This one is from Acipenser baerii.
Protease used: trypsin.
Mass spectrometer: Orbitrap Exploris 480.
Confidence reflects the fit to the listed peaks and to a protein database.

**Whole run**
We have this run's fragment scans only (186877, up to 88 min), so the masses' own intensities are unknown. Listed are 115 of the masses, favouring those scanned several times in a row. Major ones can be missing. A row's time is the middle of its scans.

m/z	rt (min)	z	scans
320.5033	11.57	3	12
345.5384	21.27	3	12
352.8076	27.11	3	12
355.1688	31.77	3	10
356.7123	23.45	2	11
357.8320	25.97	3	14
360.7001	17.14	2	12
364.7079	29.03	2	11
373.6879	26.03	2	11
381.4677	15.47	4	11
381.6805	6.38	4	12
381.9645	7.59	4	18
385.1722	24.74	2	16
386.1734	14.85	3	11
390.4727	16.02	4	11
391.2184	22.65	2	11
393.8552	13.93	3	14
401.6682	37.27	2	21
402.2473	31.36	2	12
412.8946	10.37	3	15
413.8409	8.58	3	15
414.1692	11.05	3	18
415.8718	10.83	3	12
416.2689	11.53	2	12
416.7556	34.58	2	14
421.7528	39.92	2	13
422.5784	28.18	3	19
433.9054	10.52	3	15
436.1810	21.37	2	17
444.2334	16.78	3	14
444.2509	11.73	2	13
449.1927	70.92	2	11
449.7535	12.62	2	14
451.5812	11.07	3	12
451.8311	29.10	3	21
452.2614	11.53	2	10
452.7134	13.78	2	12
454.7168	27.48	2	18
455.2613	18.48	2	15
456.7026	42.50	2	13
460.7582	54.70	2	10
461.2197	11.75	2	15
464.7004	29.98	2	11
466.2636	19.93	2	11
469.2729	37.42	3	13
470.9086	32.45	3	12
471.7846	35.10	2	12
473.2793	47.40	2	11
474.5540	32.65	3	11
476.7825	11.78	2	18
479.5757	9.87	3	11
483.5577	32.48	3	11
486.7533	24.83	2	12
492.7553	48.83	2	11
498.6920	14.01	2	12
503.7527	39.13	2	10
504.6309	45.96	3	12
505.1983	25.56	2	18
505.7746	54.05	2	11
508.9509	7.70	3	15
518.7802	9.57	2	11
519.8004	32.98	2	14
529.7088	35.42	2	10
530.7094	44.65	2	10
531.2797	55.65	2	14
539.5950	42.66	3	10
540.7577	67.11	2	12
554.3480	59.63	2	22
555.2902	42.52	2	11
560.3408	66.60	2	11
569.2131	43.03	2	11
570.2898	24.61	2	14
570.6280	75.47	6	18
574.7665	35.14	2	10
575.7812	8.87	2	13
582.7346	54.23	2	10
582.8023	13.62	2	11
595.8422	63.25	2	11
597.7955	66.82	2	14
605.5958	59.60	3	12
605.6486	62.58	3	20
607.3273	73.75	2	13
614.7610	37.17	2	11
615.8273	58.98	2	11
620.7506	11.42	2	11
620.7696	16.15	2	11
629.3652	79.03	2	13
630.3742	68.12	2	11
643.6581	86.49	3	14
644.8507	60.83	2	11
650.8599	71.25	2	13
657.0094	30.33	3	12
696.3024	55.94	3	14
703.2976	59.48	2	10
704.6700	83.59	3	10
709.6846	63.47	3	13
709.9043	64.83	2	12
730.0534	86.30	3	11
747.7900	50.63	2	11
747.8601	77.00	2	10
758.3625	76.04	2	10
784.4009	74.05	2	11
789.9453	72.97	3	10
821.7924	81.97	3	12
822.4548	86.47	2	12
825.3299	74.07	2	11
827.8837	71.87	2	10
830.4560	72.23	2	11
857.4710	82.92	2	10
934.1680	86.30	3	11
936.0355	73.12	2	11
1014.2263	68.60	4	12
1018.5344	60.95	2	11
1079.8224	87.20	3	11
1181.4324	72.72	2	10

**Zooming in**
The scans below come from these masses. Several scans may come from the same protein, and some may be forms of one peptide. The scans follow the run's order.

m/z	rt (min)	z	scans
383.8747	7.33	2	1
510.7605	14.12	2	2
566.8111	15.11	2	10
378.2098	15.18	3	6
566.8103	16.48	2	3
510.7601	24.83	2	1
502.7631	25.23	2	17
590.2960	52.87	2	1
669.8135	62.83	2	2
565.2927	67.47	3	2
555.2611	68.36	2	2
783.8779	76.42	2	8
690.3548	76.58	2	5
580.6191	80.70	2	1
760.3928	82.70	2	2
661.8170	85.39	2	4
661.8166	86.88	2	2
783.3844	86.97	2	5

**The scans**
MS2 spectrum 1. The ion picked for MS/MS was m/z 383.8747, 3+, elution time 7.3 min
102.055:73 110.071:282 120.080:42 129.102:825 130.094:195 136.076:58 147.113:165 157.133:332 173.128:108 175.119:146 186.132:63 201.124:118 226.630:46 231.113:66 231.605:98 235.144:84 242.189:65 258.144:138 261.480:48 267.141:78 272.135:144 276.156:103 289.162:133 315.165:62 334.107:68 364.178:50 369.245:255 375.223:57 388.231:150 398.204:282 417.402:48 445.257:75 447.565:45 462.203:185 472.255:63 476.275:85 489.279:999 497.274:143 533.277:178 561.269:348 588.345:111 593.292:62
Peptide candidates:
#1 KDAM[Oxidation]VVTVNR at M+1	99%
Protein: Zona pellucida sperm-binding protein 3 (ZP3, A0AAD8FWR2, Acipenser oxyrinchus)
Explained peaks: {"489.279": "y4", "561.269": "b5", "398.204": "b4-CH4SO", "462.203": "b4", "533.277": "a5", "388.231": "y3", "175.119": "y1", "272.135": "y2-NH3", "497.274": "b5-CH4SO", "289.162": "y2", "588.345": "y5", "231.605": "b4²⁺", "334.107": "internal DAM[Oxidation]", "472.255": "y4-NH3", "315.165": "b3"}

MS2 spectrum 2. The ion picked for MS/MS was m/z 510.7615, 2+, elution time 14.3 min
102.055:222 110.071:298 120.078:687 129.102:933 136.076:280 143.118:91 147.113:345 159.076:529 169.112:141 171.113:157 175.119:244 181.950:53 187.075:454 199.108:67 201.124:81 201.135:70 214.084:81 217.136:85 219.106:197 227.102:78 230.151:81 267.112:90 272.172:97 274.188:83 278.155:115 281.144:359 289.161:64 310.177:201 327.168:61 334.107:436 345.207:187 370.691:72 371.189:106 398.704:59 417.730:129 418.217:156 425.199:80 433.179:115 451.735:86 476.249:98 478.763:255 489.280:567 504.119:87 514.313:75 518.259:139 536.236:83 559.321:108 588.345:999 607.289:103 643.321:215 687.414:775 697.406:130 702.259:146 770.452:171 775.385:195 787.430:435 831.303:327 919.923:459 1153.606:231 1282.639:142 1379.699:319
Peptide candidates:
#1 DAM[Oxidation]VVTVNR	99%
Protein: Zona pellucida sperm-binding protein 3 (ZP3, A0AAD8FWR2, Acipenser oxyrinchus)
Explained peaks: {"588.345": "y5", "687.414": "y6", "489.280": "y4", "159.076": "a2", "334.107": "b3", "478.763": "precursor-CH4SO²⁺", "175.119": "y1", "770.452": "y7-CH4SO", "417.730": "y7²⁺", "433.179": "b4", "289.161": "y2"}

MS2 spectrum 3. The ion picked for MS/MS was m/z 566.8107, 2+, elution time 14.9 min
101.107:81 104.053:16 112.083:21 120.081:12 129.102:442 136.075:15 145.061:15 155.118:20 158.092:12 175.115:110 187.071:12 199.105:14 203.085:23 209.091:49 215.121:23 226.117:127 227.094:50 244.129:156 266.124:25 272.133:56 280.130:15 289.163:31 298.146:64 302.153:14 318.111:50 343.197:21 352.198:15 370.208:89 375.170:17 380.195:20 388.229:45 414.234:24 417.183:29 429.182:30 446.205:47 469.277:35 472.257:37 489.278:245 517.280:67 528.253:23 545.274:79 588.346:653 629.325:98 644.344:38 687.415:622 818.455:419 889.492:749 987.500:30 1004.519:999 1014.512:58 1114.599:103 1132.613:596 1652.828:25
Against scan 2, the neutral mass is about 112.10 Da heavier. Shared peaks include that scan's y2, y4, y5 and y6. Shifted by that mass: scan 2's b3 to 446.205 (b4 here), b4 to 545.274 (b5 here).
Peptide candidates:
#1 KDAMVVTVNR	99%
Protein: Zona pellucida sperm-binding protein 3 (ZP3, A0AAD8FWR2, Acipenser oxyrinchus)
Explained peaks: {"1004.519": "y9", "889.492": "y8", "588.346": "y5", "687.415": "y6", "1132.613": "precursor", "818.455": "y7", "489.278": "y4", "244.129": "b2", "226.117": "b2-H2O", "101.107": "a1", "545.274": "b5", "517.280": "a5", "272.133": "y2-NH3", "318.111": "internal DAM", "446.205": "b4", "388.229": "y3", "644.344": "b6", "472.257": "y4-NH3", "289.163": "y2", "429.182": "b4-NH3", "987.500": "y9-NH3", "417.183": "internal DAMV", "414.234": "internal VTVN", "203.085": "internal AM", "528.253": "b5-NH3", "104.053": "M immonium", "302.153": "internal AMV", "158.092": "y1-NH3", "187.071": "internal DA"}

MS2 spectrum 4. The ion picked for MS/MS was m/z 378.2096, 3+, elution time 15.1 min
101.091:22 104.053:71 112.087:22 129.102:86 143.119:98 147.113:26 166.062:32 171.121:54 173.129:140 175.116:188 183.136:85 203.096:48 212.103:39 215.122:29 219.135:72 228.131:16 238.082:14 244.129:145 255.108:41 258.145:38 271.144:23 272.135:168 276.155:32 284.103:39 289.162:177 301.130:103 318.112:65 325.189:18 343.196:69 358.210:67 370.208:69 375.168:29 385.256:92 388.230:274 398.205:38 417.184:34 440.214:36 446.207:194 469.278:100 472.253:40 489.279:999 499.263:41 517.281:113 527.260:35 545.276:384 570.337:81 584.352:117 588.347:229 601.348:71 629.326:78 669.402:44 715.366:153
The same neutral mass as scan 3, in a different charge state and at about the same time. The peaks in common include scan 3's b2, b4, b5, y2, y3, y4 and y5.
Peptide candidates:
#1 KDAMVVTVNR	99%
Protein: Zona pellucida sperm-binding protein 3 (ZP3, A0AAD8FWR2, Acipenser oxyrinchus)
Explained peaks: {"489.279": "y4", "545.276": "b5", "388.230": "y3", "588.347": "y5", "446.207": "b4", "289.162": "y2", "272.135": "y2-NH3", "244.129": "b2", "517.281": "a5", "570.337": "y5-H2O", "104.053": "M immonium", "318.112": "internal DAM", "669.402": "y6-H2O", "472.253": "y4-NH3", "527.260": "b5-H2O", "417.184": "internal DAMV", "112.087": "R-NH3 immonium"}

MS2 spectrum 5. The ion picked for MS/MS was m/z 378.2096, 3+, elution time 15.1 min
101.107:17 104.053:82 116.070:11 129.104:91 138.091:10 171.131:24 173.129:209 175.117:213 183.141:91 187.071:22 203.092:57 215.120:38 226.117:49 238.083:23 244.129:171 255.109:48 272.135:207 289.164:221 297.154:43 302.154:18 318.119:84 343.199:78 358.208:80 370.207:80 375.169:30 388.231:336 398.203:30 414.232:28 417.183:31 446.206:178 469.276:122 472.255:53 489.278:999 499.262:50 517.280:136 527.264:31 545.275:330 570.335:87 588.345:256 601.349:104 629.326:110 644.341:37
Same precursor as scan 4 and at about the same time. Recurring here: scan 4's b2, b4, b5, y2, y3, y4 and y5.
Peptide candidates:
#1 KDAMVVTVNR	99%
Protein: Zona pellucida sperm-binding protein 3 (ZP3, A0AAD8FWR2, Acipenser oxyrinchus)
Explained peaks: {"489.278": "y4", "388.231": "y3", "545.275": "b5", "588.345": "y5", "289.164": "y2", "175.117": "y1", "272.135": "y2-NH3", "446.206": "b4", "244.129": "b2", "517.280": "a5", "570.335": "y5-H2O", "104.053": "M immonium", "472.255": "y4-NH3", "226.117": "b2-H2O", "297.154": "b3-H2O", "644.341": "b6", "527.264": "b5-H2O", "417.183": "internal DAMV", "414.232": "internal VTVN", "187.071": "internal DA", "302.154": "internal AMV", "101.107": "a1"}

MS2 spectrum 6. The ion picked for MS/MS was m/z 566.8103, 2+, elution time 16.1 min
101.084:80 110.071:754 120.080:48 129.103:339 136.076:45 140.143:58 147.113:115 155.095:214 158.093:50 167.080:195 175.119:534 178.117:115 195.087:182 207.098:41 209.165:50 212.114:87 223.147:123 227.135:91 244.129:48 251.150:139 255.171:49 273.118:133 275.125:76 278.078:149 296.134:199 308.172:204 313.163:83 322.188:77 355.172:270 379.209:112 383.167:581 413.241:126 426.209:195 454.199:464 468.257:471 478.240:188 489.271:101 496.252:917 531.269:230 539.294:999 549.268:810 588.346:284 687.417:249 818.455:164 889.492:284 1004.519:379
The same precursor as scan 3. Recurring here: that scan's b2, y5, y6, y7, y8 and y9.
Peptide candidates:
#1 KDAMVVTVNR	99%
Protein: Zona pellucida sperm-binding protein 3 (ZP3, A0AAD8FWR2, Acipenser oxyrinchus)
Explained peaks: {"175.119": "y1", "1004.519": "y9", "889.492": "y8", "588.346": "y5", "687.417": "y6", "818.455": "y7", "158.093": "y1-NH3", "244.129": "b2"}

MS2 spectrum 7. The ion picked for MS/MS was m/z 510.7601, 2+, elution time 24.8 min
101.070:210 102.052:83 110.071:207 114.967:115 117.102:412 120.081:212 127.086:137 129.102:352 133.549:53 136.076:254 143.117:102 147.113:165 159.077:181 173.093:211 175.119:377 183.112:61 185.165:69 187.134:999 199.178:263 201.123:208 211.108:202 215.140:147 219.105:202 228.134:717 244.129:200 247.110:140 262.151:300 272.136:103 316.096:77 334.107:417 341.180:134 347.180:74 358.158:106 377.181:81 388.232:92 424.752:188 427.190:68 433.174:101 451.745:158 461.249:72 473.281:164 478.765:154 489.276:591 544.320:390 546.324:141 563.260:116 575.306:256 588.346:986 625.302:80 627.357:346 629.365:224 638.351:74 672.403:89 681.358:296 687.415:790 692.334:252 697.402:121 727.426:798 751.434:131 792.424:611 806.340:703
The same precursor as scan 2, but 11 min later. Shared peaks include that scan's b3, b4, y1, y4, y5 and y6.
Peptide candidates:
#1 DAM[Oxidation]VVTVNR	99%
Protein: Zona pellucida sperm-binding protein 3 (ZP3, A0AAD8FWR2, Acipenser oxyrinchus)
Explained peaks: {"588.346": "y5", "687.415": "y6", "489.276": "y4", "334.107": "b3", "175.119": "y1", "159.077": "a2", "478.765": "precursor-CH4SO²⁺", "272.136": "y2-NH3", "433.174": "b4", "388.232": "y3", "316.096": "b3-H2O"}

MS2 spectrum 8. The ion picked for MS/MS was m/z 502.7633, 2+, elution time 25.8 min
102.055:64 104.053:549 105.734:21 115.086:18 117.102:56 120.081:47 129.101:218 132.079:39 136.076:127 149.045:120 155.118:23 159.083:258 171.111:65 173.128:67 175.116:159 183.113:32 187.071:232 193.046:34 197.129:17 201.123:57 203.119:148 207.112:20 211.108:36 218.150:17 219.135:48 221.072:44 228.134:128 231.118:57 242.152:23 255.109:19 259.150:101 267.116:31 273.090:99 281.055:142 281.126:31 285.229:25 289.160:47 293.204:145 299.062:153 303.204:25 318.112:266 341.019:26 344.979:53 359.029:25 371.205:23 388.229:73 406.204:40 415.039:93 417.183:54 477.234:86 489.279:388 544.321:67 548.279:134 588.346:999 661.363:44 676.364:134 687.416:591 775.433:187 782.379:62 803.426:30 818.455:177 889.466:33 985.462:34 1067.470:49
Compared with scan 7, the neutral mass is about 15.99 Da lighter. The peaks in common include scan 7's y1, y3, y4, y5 and y6. Moved by the same mass: that scan's b3 to 318.112, b4 to 417.183.
Peptide candidates:
#1 DAMVVTVNR	99%
Protein: Zona pellucida sperm-binding protein 3 (ZP3, A0AAD8FWR2, Acipenser oxyrinchus)
Explained peaks: {"588.346": "y5", "687.416": "y6", "104.053": "M immonium", "489.279": "y4", "318.112": "b3", "187.071": "b2", "818.455": "y7", "175.116": "y1", "388.229": "y3", "173.128": "internal VT-CO", "231.118": "internal MV", "201.123": "internal VT", "417.183": "b4", "289.160": "y2", "183.113": "internal VT-H2O", "371.205": "y3-NH3"}

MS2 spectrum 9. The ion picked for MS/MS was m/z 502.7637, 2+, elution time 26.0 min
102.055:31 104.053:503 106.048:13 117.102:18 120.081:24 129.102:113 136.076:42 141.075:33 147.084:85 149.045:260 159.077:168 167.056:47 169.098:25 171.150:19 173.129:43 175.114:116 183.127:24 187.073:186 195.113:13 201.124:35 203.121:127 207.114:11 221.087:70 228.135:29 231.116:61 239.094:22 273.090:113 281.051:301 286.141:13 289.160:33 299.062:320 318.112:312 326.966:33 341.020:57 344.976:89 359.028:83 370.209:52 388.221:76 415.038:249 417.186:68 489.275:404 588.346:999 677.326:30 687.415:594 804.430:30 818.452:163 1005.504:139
The same precursor as scan 8 and at about the same time. Shared peaks include that scan's b2, b3, b4, y2, y4, y5, y6 and y7.
Peptide candidates:
#1 DAMVVTVNR	99%
Protein: Zona pellucida sperm-binding protein 3 (ZP3, A0AAD8FWR2, Acipenser oxyrinchus)
Explained peaks: {"588.346": "y5", "687.415": "y6", "104.053": "M immonium", "489.275": "y4", "318.112": "b3", "187.073": "b2", "159.077": "a2", "818.452": "y7", "203.121": "internal MV-CO", "417.186": "b4", "231.116": "internal MV", "173.129": "internal VT-CO", "201.124": "internal VT", "289.160": "y2"}

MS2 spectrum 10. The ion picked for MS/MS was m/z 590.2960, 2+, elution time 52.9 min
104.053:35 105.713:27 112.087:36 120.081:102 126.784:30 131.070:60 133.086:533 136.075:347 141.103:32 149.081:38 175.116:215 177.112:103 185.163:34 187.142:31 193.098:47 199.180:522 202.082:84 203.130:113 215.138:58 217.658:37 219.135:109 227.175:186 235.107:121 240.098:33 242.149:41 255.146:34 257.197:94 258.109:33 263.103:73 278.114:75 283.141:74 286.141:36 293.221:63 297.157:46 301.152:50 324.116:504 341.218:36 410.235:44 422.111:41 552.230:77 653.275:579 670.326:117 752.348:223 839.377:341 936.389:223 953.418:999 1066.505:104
Peptide candidates:
#1 LLNSVTLDC[Methylthio]R	99%
Protein: Zona pellucida sperm-binding protein 3 (ZP3, A0AAD8FWR2, Acipenser oxyrinchus)
Explained peaks: {"953.418": "y8", "653.275": "y5", "199.180": "a2", "324.116": "y2", "839.377": "y7", "936.389": "y8-NH3", "752.348": "y6", "175.116": "y1", "227.175": "b2", "1066.505": "y9", "202.082": "internal NS", "552.230": "y4", "283.141": "internal NSV-H2O", "215.138": "internal TL", "301.152": "internal NSV", "410.235": "b4-H2O", "422.111": "y3-NH3", "341.218": "b3", "112.087": "R-NH3 immonium"}

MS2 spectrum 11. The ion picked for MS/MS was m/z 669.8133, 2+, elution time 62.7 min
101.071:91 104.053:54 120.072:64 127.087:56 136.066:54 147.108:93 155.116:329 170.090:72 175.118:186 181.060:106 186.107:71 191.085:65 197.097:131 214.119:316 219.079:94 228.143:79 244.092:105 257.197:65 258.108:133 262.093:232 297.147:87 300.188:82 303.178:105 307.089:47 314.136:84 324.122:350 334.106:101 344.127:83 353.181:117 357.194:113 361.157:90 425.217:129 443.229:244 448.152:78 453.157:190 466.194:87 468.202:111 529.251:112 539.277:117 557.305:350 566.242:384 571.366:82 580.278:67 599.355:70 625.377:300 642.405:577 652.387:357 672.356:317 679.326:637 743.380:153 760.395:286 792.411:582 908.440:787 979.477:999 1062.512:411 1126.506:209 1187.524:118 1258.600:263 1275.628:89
Peptide candidates:
#1 VNM[Oxidation]ADILLEC[Methylthio]R	99%
Protein: Zona pellucida sperm-binding protein 3 (ZP3, A0AAD8FWR2, Acipenser oxyrinchus)
Explained peaks: {"679.326": "y5", "792.411": "y6", "566.242": "y4", "214.119": "b2", "453.157": "y3", "175.118": "y1", "334.106": "internal M[Oxidation]AD", "361.157": "b3", "344.127": "b3-NH3", "448.152": "internal NM[Oxidation]AD", "104.053": "M immonium", "307.089": "y2-NH3"}

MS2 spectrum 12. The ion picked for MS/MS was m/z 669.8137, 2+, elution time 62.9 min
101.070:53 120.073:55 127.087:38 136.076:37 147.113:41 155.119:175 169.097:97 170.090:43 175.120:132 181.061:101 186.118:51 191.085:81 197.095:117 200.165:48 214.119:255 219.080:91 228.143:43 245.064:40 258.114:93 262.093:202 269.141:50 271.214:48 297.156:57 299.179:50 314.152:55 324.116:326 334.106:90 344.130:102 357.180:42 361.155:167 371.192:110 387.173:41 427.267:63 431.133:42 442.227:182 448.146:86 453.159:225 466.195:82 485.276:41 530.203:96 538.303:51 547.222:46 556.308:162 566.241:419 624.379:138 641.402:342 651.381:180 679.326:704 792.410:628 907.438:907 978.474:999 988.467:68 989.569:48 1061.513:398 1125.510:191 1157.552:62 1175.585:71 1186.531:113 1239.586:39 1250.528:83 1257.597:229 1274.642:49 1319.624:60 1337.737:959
The same precursor as scan 11 and at about the same time. Recurring here: scan 11's b2, b3, y1, y3, y4, y5 and y6.
Peptide candidates:
#1 VNM[Oxidation]ADILLEC[Methylthio]R	99%
Protein: Zona pellucida sperm-binding protein 3 (ZP3, A0AAD8FWR2, Acipenser oxyrinchus)
Explained peaks: {"978.474": "y8", "907.438": "y7", "679.326": "y5", "792.410": "y6", "566.241": "y4", "1061.513": "y9-CH4SO", "324.116": "y2", "214.119": "b2", "453.159": "y3", "1125.510": "y9", "361.155": "b3", "175.120": "y1", "197.095": "b2-NH3", "344.130": "b3-NH3", "219.080": "internal M[Oxidation]A", "334.106": "internal M[Oxidation]AD", "191.085": "internal M[Oxidation]A-CO", "297.156": "b3-CH4SO", "547.222": "b5"}

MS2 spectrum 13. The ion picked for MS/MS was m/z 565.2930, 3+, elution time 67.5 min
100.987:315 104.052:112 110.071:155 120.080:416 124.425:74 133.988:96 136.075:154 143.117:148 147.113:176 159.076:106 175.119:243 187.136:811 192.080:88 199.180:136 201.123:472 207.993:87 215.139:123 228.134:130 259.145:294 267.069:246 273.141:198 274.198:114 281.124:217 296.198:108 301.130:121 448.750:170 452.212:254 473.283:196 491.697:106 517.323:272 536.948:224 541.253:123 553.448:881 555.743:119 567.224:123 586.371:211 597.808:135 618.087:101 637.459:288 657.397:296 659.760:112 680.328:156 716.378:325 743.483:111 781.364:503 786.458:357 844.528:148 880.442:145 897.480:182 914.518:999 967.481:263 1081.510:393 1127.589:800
Peptide candidates:
#1 ADLSLLNSVTLDC[Methylthio]RK	99%
Protein: Zona pellucida sperm-binding protein 3 (ZP3, A0AAD8FWR2, Acipenser oxyrinchus)
Explained peaks: {"781.364": "y6", "1081.510": "y9", "967.481": "y8", "452.212": "y3", "147.113": "y1", "680.328": "y5", "880.442": "y7", "597.808": "y10²⁺", "541.253": "y9²⁺", "159.076": "a2"}

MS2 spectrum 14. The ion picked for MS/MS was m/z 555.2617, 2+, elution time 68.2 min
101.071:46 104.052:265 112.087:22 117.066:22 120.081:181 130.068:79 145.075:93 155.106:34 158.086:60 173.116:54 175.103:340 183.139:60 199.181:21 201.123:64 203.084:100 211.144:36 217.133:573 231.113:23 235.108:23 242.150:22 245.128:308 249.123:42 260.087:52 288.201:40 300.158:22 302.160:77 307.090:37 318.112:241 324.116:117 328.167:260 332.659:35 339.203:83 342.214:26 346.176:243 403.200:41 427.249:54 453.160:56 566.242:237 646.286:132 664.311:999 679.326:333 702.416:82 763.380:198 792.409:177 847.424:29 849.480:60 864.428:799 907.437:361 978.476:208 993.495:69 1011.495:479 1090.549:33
Against scan 11, this peptide measures about 229.10 Da lighter. Shared peaks include that scan's y3, y4, y5 and y6.
Peptide candidates:
#1 MADILLEC[Methylthio]R	99%
Protein: Zona pellucida sperm-binding protein 3 (ZP3, A0AAD8FWR2, Acipenser oxyrinchus)
Explained peaks: {"907.437": "y7", "679.326": "y5", "104.052": "M immonium", "318.112": "b3", "566.242": "y4", "978.476": "y8", "792.409": "y6", "324.116": "y2", "203.084": "b2", "453.160": "y3", "307.090": "y2-NH3", "112.087": "R-NH3 immonium", "300.158": "internal ADI"}

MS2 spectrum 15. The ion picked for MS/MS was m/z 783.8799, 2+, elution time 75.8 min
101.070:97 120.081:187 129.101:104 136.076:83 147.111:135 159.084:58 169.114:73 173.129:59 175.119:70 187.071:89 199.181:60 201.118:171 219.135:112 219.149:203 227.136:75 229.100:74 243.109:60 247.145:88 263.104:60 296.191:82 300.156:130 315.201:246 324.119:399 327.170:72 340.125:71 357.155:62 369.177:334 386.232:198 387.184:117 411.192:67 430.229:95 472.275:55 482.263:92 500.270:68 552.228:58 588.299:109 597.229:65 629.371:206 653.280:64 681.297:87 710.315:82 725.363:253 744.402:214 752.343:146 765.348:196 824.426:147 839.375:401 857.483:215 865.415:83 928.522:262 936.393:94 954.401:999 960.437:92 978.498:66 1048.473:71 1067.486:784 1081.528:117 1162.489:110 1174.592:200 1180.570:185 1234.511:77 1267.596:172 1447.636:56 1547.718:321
Relative to scan 10, this peptide measures about 387.17 Da heavier. Shared peaks include that scan's y1, y2, y4, y5, y6 and y7.
Peptide candidates:
#1 ADLSLLN[Deamidated]SVTLDC[Methylthio]R	99%
Protein: Zona pellucida sperm-binding protein 3 (ZP3, A0AAD8FWR2, Acipenser oxyrinchus)
Explained peaks: {"954.401": "y8", "1067.486": "y9", "839.375": "y7", "324.119": "y2", "369.177": "b4-H2O", "1180.570": "y10", "1267.596": "y11", "752.343": "y6", "300.156": "b3", "387.184": "b4", "936.393": "y8-H2O", "482.263": "b5-H2O", "187.071": "b2", "175.119": "y1", "500.270": "b5", "411.192": "y7-H2O²⁺", "653.280": "y5", "552.228": "y4", "472.275": "a5"}

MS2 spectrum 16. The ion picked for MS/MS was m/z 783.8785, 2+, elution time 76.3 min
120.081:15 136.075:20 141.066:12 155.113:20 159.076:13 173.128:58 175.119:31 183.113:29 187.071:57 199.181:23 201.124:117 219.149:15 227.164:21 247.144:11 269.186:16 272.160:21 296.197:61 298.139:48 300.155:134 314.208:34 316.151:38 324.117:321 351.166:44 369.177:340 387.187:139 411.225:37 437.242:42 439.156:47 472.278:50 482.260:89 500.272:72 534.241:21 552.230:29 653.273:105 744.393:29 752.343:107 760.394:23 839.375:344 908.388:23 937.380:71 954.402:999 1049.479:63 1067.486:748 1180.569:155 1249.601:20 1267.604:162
Same precursor as scan 15 and at about the same time. Recurring here: scan 15's y4, y5, y6, y7, y8, y9, y10 and y11.
Peptide candidates:
#1 ADLSLLN[Deamidated]SVTLDC[Methylthio]R	99%
Protein: Zona pellucida sperm-binding protein 3 (ZP3, A0AAD8FWR2, Acipenser oxyrinchus)
Explained peaks: {"954.402": "y8", "1067.486": "y9", "839.375": "y7", "369.177": "b4-H2O", "324.117": "y2", "1267.604": "y11", "1180.569": "y10", "387.187": "b4", "300.155": "b3", "201.124": "internal LS", "752.343": "y6", "653.273": "y5", "482.260": "b5-H2O", "500.272": "b5", "937.380": "y8-NH3", "1049.479": "y9-H2O", "296.197": "internal LSL-H2O", "173.128": "internal LS-CO", "187.071": "b2", "472.278": "a5", "298.139": "internal DLS-H2O", "316.151": "internal DLS", "314.208": "internal LSL", "175.119": "y1", "183.113": "internal LS-H2O", "552.230": "y4", "272.160": "a3", "534.241": "y9²⁺", "1249.601": "y11-H2O", "159.076": "a2"}

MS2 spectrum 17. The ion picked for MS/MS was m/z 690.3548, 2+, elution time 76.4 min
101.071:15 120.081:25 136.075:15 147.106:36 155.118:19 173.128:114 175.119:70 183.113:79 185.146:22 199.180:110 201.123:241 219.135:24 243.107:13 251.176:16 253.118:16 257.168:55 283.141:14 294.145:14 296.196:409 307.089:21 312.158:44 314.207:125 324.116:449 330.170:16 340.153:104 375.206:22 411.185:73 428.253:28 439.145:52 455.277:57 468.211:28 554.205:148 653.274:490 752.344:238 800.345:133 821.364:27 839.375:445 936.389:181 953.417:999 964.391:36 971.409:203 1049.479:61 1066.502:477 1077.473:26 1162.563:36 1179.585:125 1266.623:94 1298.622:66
Relative to scan 10, this peptide measures about 200.12 Da heavier. The peaks in common include that scan's y1, y2, y5, y6, y7, y8 and y9.
Peptide candidates:
#1 LSLLNSVTLDC[Methylthio]R	99%
Protein: Zona pellucida sperm-binding protein 3 (ZP3, A0AAD8FWR2, Acipenser oxyrinchus)
Explained peaks: {"953.417": "y8", "653.274": "y5", "1066.502": "y9", "324.116": "y2", "839.375": "y7", "296.196": "b3-H2O", "201.123": "b2", "752.344": "y6", "936.389": "y8-NH3", "314.207": "b3", "1179.585": "y10", "173.128": "a2", "1266.623": "y11", "183.113": "b2-H2O", "411.185": "y7-H2O²⁺", "175.119": "y1", "1049.479": "y9-NH3", "439.145": "y3", "1162.563": "y10-NH3", "428.253": "internal SLLN", "468.211": "y8-H2O²⁺", "821.364": "y7-H2O", "307.089": "y2-NH3"}

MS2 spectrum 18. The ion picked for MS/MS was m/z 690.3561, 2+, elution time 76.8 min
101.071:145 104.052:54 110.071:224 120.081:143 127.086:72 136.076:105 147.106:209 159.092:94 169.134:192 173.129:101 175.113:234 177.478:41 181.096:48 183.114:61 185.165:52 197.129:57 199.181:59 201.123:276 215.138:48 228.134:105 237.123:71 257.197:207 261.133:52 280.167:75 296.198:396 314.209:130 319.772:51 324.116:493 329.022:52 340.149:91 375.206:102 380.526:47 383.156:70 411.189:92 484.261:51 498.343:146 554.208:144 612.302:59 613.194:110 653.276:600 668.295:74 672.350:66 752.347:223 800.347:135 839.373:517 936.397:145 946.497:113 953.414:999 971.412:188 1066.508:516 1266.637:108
Same precursor as scan 17 and at about the same time. The peaks in common include scan 17's b3, y2, y5, y6, y7, y8, y9 and y11.
Peptide candidates:
#1 LSLLNSVTLDC[Methylthio]R	99%
Protein: Zona pellucida sperm-binding protein 3 (ZP3, A0AAD8FWR2, Acipenser oxyrinchus)
Explained peaks: {"953.414": "y8", "653.276": "y5", "839.373": "y7", "1066.508": "y9", "324.116": "y2", "296.198": "b3-H2O", "201.123": "b2", "752.347": "y6", "936.397": "y8-NH3", "314.209": "b3", "1266.637": "y11", "228.134": "internal LN", "173.129": "a2", "411.189": "y7-H2O²⁺", "183.114": "b2-H2O", "197.129": "internal TL-H2O", "215.138": "internal TL"}

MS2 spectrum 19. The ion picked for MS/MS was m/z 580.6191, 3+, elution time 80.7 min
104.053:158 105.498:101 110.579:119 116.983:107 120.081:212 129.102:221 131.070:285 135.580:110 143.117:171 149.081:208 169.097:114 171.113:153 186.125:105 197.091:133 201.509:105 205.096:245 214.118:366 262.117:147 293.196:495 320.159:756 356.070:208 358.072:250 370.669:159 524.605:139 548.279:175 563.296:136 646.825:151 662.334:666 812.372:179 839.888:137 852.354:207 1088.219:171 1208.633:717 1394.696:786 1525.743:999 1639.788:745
Peptide candidates:
#1 VNMADILLEC[Methylthio]RYPR at M+1	99%
Protein: Zona pellucida sperm-binding protein 3 (ZP3, A0AAD8FWR2, Acipenser oxyrinchus)
Explained peaks: {"1525.743": "y12", "1394.696": "y11", "1639.788": "y13", "1208.633": "y9", "662.334": "y10²⁺", "214.118": "b2", "852.354": "y6-NH3", "548.279": "y8²⁺", "370.669": "y5²⁺", "104.053": "M immonium", "197.091": "b2-NH3", "186.125": "a2"}

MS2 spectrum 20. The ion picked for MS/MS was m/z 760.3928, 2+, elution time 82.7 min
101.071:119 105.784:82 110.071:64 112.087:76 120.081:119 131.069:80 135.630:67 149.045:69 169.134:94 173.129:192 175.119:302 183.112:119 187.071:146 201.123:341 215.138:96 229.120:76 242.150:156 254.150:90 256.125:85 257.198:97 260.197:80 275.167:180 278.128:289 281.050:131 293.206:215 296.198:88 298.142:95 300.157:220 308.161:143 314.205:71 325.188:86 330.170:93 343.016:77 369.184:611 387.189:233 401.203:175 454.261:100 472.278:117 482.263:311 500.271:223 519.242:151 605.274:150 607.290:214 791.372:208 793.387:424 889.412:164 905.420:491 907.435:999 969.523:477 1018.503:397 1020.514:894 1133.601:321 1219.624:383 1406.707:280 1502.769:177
Against scan 16, the neutral mass is about 46.97 Da lighter. Shared peaks include scan 16's b2, b3, b4, b5 and y1. Shifted by that mass: that scan's y8 to 907.435, y9 to 1020.514, y10 to 1133.601.
Peptide candidates:
#1 ADLSLLNSVTLDCR	99%
Protein: Zona pellucida sperm-binding protein 3 (ZP3, A0AAD8FWR2, Acipenser oxyrinchus)
Explained peaks: {"907.435": "y8", "1020.514": "y9", "793.387": "y7", "201.123": "internal LS", "1133.601": "y10", "482.263": "b5-H2O", "175.119": "y1", "278.128": "y2", "387.189": "b4", "500.271": "b5", "300.157": "b3", "607.290": "y5", "173.129": "internal LS-CO", "889.412": "y8-H2O", "187.071": "b2", "183.112": "internal LS-H2O", "472.278": "a5", "215.138": "internal TL", "296.198": "internal LSL-H2O", "112.087": "R-NH3 immonium", "229.120": "internal DL", "314.205": "internal LSL"}

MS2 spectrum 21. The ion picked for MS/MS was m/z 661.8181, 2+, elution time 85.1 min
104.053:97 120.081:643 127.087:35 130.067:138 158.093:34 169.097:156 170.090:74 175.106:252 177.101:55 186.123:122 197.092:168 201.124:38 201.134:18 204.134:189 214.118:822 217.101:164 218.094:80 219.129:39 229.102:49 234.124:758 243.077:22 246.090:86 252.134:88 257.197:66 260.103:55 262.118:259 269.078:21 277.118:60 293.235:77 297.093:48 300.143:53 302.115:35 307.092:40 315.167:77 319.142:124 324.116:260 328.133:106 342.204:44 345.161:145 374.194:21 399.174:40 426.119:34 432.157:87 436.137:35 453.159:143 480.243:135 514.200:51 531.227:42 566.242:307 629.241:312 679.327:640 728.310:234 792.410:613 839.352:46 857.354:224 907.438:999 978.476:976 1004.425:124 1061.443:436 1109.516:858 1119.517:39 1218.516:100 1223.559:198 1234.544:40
Against scan 11, the neutral mass is about 15.99 Da lighter. Shared peaks include scan 11's b2, y3, y4, y5 and y6. Moved by the same mass: scan 11's b3 to 345.161.
Peptide candidates:
#1 VNMADILLEC[Methylthio]R	99%
Protein: Zona pellucida sperm-binding protein 3 (ZP3, A0AAD8FWR2, Acipenser oxyrinchus)
Explained peaks: {"907.438": "y7", "978.476": "y8", "1109.516": "y9", "214.118": "b2", "679.327": "y5", "792.410": "y6", "566.242": "y4", "324.116": "y2", "1223.559": "y10", "197.092": "b2-NH3", "345.161": "b3", "453.159": "y3", "186.123": "a2", "328.133": "b3-NH3", "104.053": "M immonium", "432.157": "internal NMAD", "246.090": "internal NM", "218.094": "internal NM-CO", "514.200": "b5-NH3", "342.204": "internal DIL", "531.227": "b5", "307.092": "y2-NH3", "399.174": "b4-NH3", "436.137": "y3-NH3", "158.093": "y1-NH3"}
Further peaks fit a co-eluting peptide: NFGFEVC[Methylthio]FEGK (2+), giving y2 204.134, b2 262.118, b3 319.142, y4 480.243, y5 629.241, y6 728.310, y7 857.354, y8 1004.425, y9 1061.443

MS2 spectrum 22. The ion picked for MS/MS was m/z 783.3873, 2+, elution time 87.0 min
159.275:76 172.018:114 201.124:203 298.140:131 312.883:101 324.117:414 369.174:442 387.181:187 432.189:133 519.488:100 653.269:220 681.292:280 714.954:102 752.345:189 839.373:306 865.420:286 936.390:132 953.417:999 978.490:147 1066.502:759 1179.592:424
Compared with scan 20, the neutral mass is about 45.99 Da heavier. Shared peaks include scan 20's b4. Shifted by that mass: that scan's y2 to 324.117, y5 to 653.269, y7 to 839.373, y8 to 953.417, y9 to 1066.502.
Peptide candidates:
#1 ADLSLLNSVTLDC[Methylthio]R	99%
Protein: Zona pellucida sperm-binding protein 3 (ZP3, A0AAD8FWR2, Acipenser oxyrinchus)
Explained peaks: {"953.417": "y8", "1066.502": "y9", "369.174": "b4-H2O", "1179.592": "y10", "324.117": "y2", "839.373": "y7", "653.269": "y5", "201.124": "internal LS", "752.345": "y6", "387.181": "b4", "936.390": "y8-NH3"}

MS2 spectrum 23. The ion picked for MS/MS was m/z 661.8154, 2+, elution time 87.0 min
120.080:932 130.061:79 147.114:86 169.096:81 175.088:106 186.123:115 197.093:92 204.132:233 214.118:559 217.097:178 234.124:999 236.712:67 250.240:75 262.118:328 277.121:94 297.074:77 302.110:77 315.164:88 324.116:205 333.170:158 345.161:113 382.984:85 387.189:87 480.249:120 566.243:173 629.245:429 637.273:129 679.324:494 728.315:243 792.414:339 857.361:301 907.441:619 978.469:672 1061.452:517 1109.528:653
Same precursor as scan 21, but 2 min later. Recurring here: that scan's b3, y2, y4, y5, y6, y7, y8 and y9.
Peptide candidates:
#1 VNMADILLEC[Methylthio]R	99%
Protein: Zona pellucida sperm-binding protein 3 (ZP3, A0AAD8FWR2, Acipenser oxyrinchus)
Explained peaks: {"978.469": "y8", "1109.528": "y9", "907.441": "y7", "214.118": "b2", "679.324": "y5", "792.414": "y6", "324.116": "y2", "566.243": "y4", "186.123": "a2", "345.161": "b3", "197.093": "b2-NH3"}
Further peaks fit a co-eluting peptide: NFGFEVC[Methylthio]FEGK (2+), giving y1 147.114, y2 204.132, b2 262.118, y4 480.249, y5 629.245, y6 728.315, y9 1061.452

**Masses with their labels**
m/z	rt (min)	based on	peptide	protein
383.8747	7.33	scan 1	KDAM[Oxidation]VVTVNR at M+1	ZP3
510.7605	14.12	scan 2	DAM[Oxidation]VVTVNR	ZP3
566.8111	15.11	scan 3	KDAMVVTVNR	ZP3
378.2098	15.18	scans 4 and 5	KDAMVVTVNR	ZP3
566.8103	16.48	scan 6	KDAMVVTVNR	ZP3
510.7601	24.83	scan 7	DAM[Oxidation]VVTVNR	ZP3
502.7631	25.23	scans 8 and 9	DAMVVTVNR	ZP3
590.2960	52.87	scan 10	LLNSVTLDC[Methylthio]R	ZP3
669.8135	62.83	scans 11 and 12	VNM[Oxidation]ADILLEC[Methylthio]R	ZP3
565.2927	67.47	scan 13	ADLSLLNSVTLDC[Methylthio]RK	ZP3
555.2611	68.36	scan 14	MADILLEC[Methylthio]R	ZP3
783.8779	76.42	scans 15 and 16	ADLSLLN[Deamidated]SVTLDC[Methylthio]R	ZP3
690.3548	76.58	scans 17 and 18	LSLLNSVTLDC[Methylthio]R	ZP3
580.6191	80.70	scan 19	VNMADILLEC[Methylthio]RYPR at M+1	ZP3
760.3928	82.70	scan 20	ADLSLLNSVTLDCR	ZP3
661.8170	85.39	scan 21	VNMADILLEC[Methylthio]R	ZP3
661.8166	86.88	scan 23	VNMADILLEC[Methylthio]R	ZP3
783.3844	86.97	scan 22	ADLSLLNSVTLDC[Methylthio]R	ZP3

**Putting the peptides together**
- Scans 1, 2, 3, 4, 5, 6, 7, 8, 9, 10, 11, 12, 13, 14, 15, 16, 17, 18, 19, 20, 21, 22 and 23: 9 peptides of Zona pellucida sperm-binding protein 3 (ZP3, A0AAD8FWR2, Acipenser oxyrinchus). These scans cover residues 71-94 and 166-179 of its 533 residues.